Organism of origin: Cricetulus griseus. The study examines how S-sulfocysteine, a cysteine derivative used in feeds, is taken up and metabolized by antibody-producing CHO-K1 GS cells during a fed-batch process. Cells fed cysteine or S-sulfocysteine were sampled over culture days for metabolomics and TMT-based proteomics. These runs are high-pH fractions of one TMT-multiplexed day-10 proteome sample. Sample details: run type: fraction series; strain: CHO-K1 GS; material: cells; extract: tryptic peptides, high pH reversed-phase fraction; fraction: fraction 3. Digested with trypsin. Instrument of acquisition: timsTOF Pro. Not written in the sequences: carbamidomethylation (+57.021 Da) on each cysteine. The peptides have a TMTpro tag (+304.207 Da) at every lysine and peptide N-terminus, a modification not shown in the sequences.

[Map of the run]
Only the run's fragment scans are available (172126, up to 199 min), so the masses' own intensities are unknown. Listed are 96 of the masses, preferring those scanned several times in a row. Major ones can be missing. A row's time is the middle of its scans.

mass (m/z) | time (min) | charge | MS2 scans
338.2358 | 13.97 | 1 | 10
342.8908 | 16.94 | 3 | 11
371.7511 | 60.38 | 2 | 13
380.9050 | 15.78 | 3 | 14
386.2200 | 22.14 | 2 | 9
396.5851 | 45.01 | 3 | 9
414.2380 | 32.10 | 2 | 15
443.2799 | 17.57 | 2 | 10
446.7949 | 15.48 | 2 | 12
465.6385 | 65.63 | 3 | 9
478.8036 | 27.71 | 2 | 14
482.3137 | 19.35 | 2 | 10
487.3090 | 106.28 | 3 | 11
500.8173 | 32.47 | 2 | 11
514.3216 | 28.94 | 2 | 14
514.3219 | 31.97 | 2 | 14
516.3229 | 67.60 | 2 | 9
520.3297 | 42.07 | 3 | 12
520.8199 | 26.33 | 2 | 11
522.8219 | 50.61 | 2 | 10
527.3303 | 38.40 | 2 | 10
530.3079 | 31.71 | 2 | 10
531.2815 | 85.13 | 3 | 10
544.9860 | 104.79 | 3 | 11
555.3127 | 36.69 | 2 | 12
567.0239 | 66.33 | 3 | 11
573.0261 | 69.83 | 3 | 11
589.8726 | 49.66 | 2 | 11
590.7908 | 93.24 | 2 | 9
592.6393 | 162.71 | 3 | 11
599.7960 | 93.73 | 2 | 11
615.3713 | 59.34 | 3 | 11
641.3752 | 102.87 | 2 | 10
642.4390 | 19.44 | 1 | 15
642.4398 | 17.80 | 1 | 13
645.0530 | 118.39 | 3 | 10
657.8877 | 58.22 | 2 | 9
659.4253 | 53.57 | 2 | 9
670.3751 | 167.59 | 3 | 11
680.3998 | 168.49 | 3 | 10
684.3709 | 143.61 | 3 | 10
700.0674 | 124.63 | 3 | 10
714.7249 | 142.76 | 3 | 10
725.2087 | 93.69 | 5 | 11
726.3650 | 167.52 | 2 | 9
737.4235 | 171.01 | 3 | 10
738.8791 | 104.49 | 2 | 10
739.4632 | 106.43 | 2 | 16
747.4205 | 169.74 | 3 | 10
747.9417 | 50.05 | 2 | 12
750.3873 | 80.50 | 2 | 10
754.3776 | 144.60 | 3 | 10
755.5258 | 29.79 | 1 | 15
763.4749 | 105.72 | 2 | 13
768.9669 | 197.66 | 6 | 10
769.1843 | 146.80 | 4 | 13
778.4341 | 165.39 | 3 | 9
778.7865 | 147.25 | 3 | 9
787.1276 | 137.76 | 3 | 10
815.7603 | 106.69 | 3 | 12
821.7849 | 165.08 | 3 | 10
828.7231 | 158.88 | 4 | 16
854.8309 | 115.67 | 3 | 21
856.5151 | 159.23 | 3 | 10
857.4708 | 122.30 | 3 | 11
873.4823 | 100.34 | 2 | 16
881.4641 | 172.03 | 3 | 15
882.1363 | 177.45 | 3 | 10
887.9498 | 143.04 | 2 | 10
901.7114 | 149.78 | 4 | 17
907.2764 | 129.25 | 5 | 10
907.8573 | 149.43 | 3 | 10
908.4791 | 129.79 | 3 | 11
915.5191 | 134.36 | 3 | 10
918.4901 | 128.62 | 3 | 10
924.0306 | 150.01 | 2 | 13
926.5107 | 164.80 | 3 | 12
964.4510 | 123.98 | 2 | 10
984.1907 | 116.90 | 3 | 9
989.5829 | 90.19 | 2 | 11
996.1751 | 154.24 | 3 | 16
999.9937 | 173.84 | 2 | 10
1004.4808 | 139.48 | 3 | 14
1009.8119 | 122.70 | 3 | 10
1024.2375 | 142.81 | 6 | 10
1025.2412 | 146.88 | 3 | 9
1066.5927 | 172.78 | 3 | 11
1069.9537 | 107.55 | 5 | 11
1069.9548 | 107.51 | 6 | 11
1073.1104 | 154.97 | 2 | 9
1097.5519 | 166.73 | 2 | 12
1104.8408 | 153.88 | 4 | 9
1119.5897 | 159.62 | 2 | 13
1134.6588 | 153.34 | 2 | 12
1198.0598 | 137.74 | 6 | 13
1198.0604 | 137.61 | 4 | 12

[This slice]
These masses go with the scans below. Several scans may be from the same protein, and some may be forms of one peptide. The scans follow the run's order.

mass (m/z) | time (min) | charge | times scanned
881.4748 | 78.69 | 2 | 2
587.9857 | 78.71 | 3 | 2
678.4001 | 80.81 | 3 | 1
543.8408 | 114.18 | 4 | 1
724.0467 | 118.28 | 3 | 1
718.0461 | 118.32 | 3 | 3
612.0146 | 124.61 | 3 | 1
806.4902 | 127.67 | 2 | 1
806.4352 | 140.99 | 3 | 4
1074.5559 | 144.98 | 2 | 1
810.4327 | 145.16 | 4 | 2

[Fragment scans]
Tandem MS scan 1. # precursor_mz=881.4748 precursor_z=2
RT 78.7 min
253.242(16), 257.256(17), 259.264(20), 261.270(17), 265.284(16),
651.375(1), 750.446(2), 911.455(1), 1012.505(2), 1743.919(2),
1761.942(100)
Possible identities:
#1 AQFVTCGQDK: fairly high
Annotation:
ion	m/z
b3	651.38
b4	750.45
y5	911.46
y6	1012.51
precursor	1761.94

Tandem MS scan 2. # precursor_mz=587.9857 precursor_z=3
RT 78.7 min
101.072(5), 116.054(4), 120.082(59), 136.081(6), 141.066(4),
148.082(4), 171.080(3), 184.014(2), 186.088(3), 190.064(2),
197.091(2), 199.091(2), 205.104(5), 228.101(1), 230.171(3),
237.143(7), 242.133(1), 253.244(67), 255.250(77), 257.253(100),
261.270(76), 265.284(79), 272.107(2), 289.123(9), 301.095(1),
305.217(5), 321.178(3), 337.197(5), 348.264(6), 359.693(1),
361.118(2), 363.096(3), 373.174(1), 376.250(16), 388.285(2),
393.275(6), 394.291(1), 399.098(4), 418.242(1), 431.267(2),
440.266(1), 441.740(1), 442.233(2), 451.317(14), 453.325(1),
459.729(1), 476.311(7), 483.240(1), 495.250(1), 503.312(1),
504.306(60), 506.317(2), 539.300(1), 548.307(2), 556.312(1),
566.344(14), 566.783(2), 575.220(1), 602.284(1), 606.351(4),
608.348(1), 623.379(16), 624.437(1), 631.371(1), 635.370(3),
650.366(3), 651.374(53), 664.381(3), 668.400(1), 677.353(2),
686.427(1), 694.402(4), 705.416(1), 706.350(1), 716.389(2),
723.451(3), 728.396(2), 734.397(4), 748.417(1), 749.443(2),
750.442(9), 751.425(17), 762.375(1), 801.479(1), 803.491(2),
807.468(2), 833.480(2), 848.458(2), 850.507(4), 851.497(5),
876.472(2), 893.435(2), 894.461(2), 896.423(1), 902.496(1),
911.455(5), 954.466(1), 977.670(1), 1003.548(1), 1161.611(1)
Same neutral mass as scan 1, at another charge and at about the same time. The peaks in common include scan 1's b3, b4 and y5.
Possible identities:
#1 AQFVTCGQDK: high
Annotation:
ion	m/z
imm(F)	120.08
b1	376.25
y1	451.32
a2	476.31
b2	504.31
y2	566.34
a3	623.38
b3	651.37
y3	694.40
y4-NH3	734.40
b4	750.44
y4	751.43
b5-H2O	833.48
b5	851.50
y5-H2O	893.44
y5	911.46

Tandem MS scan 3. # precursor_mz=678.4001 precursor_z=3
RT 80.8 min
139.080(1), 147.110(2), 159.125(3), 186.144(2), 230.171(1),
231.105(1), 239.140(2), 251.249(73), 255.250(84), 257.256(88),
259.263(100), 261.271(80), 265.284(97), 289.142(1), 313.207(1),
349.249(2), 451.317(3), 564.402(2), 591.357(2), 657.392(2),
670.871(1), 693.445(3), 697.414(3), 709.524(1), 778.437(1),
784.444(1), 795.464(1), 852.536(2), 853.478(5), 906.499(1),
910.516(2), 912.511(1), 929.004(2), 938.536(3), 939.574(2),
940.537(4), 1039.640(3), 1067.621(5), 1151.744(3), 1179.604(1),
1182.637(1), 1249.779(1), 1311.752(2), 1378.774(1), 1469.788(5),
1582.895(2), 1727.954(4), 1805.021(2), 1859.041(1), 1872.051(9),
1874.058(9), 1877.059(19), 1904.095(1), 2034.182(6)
Possible identities:
#1 KDSQICELK: fairly high
Annotation:
ion	m/z
y1	451.32
y2	564.40
b6²⁺	670.87
y3	693.45
a1	709.52
b2	852.54
y4	853.48
b3	939.57
a4	1039.64
b4	1067.62
b7	1469.79
b8	1582.90

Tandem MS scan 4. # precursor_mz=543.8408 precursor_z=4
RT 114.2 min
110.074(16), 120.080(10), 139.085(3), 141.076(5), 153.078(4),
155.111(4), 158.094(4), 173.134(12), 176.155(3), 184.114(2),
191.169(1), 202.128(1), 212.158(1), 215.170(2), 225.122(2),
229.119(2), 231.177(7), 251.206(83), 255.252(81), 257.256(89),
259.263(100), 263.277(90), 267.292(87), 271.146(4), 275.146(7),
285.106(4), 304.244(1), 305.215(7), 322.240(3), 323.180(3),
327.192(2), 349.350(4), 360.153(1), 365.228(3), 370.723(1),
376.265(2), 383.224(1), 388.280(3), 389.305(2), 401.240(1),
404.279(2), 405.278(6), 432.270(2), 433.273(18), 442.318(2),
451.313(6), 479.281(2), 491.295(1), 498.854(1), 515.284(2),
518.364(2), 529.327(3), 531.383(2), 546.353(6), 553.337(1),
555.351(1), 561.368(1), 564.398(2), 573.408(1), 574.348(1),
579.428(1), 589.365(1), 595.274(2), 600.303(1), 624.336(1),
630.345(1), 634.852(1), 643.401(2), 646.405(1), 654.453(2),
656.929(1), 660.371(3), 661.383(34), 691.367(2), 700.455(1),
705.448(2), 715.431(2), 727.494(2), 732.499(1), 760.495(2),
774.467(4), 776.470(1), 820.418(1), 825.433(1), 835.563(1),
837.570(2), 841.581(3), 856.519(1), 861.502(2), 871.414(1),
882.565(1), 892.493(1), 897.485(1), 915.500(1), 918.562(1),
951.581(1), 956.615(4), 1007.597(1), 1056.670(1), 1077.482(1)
Possible identities:
#1 QIDLSTVDLKK: fairly high
Annotation:
ion	m/z
cleaved tag	305.22
y5³⁺	404.28
a1	405.28
b1	433.27
y2²⁺	442.32
y1	451.31
y3²⁺	498.85
a2	518.36
b2-NH3	529.33
b2	546.35
b3	661.38
b4	774.47
b5	861.50

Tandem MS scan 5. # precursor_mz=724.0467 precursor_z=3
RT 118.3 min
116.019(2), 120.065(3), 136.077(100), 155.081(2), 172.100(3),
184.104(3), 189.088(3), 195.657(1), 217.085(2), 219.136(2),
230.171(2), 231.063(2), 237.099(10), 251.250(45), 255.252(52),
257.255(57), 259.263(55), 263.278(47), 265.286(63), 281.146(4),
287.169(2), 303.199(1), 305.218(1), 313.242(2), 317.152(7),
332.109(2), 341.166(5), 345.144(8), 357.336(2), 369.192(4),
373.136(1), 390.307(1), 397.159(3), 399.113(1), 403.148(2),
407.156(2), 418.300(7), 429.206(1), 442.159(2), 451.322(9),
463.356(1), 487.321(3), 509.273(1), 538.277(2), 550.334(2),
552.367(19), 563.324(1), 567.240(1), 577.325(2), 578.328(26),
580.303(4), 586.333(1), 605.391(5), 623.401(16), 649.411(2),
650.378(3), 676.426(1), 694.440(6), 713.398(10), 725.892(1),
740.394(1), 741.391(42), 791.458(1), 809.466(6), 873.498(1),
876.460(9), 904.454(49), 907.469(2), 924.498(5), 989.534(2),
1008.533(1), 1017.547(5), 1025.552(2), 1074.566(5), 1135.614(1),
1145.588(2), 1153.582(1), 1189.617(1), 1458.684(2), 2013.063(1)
Possible identities:
#1 LCYYIGATDDAATK: high
Annotation:
ion	m/z
imm(Y)	136.08
int(DD)	231.06
y3-H2O²⁺	303.20
int(TDD)	332.11
int(DDAA)	373.14
a1	390.31
int(ATDD)	403.15
b1	418.30
y1	451.32
a2	550.33
y2	552.37
b2	578.33
y3-H2O	605.39
y3	623.40
y4-H2O	676.43
y4	694.44
a3	713.40
b3	741.39
y5-H2O	791.46
y5	809.47
a4	876.46
b4	904.45
y6-NH3	907.47
y6	924.50
y7-NH3	1008.53
b5	1017.55
y7	1025.55
b6	1074.57
y9-H2O	1135.61
b7	1145.59
y9	1153.58
b10-H2O	1458.68

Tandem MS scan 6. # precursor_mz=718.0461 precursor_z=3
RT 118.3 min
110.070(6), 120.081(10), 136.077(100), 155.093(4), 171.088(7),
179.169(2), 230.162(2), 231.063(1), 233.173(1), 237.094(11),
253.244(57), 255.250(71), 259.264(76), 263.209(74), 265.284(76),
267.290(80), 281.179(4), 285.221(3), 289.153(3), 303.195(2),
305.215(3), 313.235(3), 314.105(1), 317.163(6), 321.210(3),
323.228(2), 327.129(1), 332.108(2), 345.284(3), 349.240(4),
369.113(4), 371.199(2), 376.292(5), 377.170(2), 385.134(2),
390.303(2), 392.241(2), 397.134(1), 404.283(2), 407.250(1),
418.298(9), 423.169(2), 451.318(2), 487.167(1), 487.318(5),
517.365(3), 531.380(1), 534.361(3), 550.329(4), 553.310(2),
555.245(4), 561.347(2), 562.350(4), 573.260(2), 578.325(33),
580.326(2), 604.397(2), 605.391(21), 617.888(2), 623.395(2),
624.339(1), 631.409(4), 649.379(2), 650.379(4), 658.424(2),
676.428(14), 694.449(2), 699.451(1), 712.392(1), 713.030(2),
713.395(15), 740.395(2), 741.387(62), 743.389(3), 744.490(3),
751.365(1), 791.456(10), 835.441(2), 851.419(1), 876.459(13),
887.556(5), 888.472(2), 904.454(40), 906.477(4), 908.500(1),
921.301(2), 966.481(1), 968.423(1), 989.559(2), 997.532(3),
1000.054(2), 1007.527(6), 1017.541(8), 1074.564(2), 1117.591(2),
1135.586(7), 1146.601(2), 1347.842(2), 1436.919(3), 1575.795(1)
Possible identities: no confident match

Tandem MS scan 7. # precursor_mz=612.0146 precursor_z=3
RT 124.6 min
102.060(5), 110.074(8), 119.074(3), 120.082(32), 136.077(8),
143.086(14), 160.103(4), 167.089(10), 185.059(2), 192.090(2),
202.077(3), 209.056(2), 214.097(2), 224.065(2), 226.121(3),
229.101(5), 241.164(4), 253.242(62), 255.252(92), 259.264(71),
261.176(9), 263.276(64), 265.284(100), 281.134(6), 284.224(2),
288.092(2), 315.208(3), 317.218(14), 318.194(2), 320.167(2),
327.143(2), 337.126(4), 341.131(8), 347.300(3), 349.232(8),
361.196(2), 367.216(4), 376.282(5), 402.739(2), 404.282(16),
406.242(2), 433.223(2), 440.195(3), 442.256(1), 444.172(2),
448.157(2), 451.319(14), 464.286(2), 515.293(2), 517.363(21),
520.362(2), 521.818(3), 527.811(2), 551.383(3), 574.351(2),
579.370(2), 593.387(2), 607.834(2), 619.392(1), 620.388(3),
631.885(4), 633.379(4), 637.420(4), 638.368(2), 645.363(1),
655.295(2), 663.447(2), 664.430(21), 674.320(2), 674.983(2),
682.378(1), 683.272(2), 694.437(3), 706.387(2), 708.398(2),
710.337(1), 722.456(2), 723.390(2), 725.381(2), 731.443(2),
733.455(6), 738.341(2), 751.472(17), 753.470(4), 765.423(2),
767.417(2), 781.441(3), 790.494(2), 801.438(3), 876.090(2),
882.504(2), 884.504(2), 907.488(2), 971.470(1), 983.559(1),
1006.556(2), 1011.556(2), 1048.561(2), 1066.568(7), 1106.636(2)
Possible identities:
#1 VIFSMEEGSVK: high
Annotation:
ion	m/z
imm(F)	120.08
a1	376.28
b1	404.28
y1	451.32
b2	517.36
y3-NH3	620.39
y3	637.42
b3	664.43
y4	694.44
b4-H2O	733.46
b4	751.47
b5	882.50
a6	983.56
b6	1011.56

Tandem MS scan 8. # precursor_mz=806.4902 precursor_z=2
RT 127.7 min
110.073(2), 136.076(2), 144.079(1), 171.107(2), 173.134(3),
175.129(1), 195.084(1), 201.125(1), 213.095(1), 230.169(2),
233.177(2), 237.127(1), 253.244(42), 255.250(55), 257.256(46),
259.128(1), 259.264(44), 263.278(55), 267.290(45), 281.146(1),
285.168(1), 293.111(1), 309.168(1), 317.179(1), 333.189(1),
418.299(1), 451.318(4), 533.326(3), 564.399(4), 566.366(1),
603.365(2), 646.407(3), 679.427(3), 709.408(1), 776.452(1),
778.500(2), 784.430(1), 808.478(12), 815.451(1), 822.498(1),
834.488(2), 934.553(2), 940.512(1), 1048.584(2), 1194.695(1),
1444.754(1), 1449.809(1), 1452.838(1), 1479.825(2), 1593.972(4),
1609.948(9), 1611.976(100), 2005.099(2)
Possible identities:
#1 IDLSTVDLK: fairly high
Annotation:
ion	m/z
b1	418.30
y1	451.32
b2	533.33
y2	564.40
b3	646.41
y3	679.43
y4	778.50
b5	834.49
b7	1048.58
y8	1194.70
precursor	1611.98

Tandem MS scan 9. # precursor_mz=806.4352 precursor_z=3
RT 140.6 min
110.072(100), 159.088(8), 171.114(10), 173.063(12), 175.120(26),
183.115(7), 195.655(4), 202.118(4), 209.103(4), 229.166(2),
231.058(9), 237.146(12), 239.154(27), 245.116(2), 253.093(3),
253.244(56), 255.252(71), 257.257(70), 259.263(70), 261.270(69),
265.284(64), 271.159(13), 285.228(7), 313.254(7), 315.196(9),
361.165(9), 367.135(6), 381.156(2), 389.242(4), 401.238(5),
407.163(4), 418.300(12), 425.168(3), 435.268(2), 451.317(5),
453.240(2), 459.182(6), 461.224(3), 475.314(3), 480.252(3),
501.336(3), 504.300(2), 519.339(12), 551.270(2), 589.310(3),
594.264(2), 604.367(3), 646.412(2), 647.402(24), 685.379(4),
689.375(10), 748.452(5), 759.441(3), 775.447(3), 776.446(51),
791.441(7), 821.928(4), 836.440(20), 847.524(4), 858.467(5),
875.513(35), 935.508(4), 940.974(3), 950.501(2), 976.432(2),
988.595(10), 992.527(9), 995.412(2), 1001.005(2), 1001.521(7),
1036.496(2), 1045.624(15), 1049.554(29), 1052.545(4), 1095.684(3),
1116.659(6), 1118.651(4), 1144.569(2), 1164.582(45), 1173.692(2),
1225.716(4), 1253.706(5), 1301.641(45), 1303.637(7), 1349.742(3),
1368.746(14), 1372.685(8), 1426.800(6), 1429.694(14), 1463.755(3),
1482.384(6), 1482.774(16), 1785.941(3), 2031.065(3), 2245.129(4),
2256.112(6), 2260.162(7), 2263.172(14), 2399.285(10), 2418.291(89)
Possible identities:
#1 ITQEVLGAHDGGVFGLCALR: high
Annotation:
ion	m/z
imm(H)	110.07
y1	175.12
int(HDGG)	367.14
b1	418.30
b2-H2O	501.34
b2	519.34
b3	647.40
y6	689.38
a4	748.45
b4	776.45
b13²⁺	791.44
y7	836.44
a5	847.52
b5	875.51
y8	935.51
y18-H2O²⁺	940.97
b6	988.60
y9	992.53
b7	1045.62
y10	1049.55
b8	1116.66
y11	1164.58
a9	1225.72
b9	1253.71
y12	1301.64
b10	1368.75
y13	1372.69
y14	1429.69
b12	1482.77
b15	1785.94

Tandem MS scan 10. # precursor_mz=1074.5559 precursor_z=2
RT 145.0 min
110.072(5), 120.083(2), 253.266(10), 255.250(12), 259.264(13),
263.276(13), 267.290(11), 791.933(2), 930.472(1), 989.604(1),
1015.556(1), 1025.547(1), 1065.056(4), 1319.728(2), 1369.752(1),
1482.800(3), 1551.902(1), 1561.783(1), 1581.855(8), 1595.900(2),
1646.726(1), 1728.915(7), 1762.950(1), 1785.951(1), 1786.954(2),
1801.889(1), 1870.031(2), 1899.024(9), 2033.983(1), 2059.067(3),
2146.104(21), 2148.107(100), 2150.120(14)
Possible identities:
#1 ITQEVLGAHDGGVFGLCA: medium
Annotation:
ion	m/z
imm(H)	110.07
imm(F)	120.08
b12	1482.80
b13	1581.86
b14	1728.92
b15	1785.95
b15 isotope	1786.95
b16	1899.02
b17	2059.07
precursor	2148.11

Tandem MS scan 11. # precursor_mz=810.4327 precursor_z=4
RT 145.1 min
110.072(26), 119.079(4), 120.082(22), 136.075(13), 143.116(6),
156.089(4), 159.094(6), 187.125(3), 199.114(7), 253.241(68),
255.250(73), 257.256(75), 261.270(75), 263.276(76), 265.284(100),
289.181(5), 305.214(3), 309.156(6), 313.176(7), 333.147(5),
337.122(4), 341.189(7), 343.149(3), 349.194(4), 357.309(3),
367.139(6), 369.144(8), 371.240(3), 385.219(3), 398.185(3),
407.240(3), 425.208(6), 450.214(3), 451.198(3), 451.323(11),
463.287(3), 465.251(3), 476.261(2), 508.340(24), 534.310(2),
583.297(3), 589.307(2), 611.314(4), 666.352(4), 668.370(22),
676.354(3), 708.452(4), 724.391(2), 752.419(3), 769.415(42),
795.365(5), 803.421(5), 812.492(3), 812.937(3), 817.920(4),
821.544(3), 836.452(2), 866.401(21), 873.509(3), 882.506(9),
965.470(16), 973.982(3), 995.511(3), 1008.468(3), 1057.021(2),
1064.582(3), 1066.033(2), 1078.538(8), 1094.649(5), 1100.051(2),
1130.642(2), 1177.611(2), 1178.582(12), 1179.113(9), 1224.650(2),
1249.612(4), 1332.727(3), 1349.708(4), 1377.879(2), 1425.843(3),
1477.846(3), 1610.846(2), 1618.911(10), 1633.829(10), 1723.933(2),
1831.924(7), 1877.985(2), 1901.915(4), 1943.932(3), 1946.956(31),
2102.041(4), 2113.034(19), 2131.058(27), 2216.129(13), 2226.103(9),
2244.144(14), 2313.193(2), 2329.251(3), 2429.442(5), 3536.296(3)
Possible identities:
#1 CSNEAVLVATFHPTDPSLLITCGK: high
Annotation:
ion	m/z
imm(H)	110.07
imm(F)	120.08
cleaved tag	305.21
y4²⁺	385.22
int(HPTD)	451.20
y1	451.32
b1	465.25
y2	508.34
y3	668.37
y4	769.42
b4	795.37
b5	866.40
y5	882.51
b6	965.47
b15²⁺	973.98
b17-H2O²⁺	1057.02
b17²⁺	1066.03
b7	1078.54
b8	1177.61
b19²⁺	1179.11
b10	1349.71
b12	1633.83
b14	1831.92
b15	1946.96
b17-H2O	2113.03
b17	2131.06
a18	2216.13
b18-H2O	2226.10
b18	2244.14

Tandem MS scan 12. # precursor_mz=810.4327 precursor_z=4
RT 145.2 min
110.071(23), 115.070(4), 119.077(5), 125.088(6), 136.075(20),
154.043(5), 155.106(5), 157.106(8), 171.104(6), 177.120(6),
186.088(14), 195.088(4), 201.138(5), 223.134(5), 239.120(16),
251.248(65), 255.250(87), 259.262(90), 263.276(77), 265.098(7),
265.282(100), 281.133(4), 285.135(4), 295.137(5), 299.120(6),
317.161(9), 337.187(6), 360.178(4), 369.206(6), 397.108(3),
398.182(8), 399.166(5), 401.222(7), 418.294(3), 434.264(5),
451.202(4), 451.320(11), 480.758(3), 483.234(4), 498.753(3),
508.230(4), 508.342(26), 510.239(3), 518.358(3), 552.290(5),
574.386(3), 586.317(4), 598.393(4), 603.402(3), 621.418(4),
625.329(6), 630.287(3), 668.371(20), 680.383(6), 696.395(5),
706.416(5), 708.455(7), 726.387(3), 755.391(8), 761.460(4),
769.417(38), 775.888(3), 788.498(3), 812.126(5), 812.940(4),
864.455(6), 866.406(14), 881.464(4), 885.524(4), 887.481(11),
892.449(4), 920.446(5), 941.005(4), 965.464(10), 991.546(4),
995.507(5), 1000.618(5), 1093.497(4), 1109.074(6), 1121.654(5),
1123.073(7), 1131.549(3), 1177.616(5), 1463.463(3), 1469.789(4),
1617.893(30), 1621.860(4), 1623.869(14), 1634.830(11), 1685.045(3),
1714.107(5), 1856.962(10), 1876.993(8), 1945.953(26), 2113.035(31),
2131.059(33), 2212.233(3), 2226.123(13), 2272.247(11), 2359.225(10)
The same precursor as scan 11 and at about the same time. Recurring here: scan 11's b5, b6, b8, b17, y1, y2, y3 and y4.
Possible identities:
#1 CSNEAVLVATFHPTDPSLLITCGK: fairly high
Annotation:
ion	m/z
imm(H)	110.07
y1	451.32
y2	508.34
y3	668.37
y4	769.42
b5	866.41
b6	965.46
b8	1177.62
b17-H2O	2113.04
b17	2131.06
b18-H2O	2226.12

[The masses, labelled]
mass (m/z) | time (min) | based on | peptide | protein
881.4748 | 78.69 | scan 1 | AQFVTCGQDK | Eml2
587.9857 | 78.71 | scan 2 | AQFVTCGQDK | Eml2
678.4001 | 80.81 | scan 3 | KDSQICELK | Mesencephalic astrocyte-derived neurotrophic factor (G3H8A8)
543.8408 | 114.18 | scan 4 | QIDLSTVDLKK | Mesencephalic astrocyte-derived neurotrophic factor (G3H8A8)
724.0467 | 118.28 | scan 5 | LCYYIGATDDAATK | Mesencephalic astrocyte-derived neurotrophic factor (G3H8A8)
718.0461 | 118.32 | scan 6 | unknown | -
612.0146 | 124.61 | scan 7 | VIFSMEEGSVK | Eml2
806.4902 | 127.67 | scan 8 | IDLSTVDLK | Mesencephalic astrocyte-derived neurotrophic factor (G3H8A8)
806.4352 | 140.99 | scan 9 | ITQEVLGAHDGGVFGLCALR | Eml2
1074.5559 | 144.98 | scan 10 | ITQEVLGAHDGGVFGLCA (uncertain) | Eml2, if the peptide is right
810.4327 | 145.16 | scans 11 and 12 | CSNEAVLVATFHPTDPSLLITCGK | Eml2

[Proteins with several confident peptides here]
- Scans 1, 2, 7, 9, 11 and 12: 4 peptides of Echinoderm microtubule-associated protein-like 2 isoform X2 (Eml2, A0A9J7K9H7). These scans cover residues 158-168, 349-372, 431-450 and 536-545 of its 795 residues. Scan 10 may belong here too.
- Scans 3, 4, 5 and 8: 4 peptides of Mesencephalic astrocyte-derived neurotrophic factor (I79_006608, G3H8A8). These scans cover residues 109-122, 147-155 and 159-169 of its 217 residues.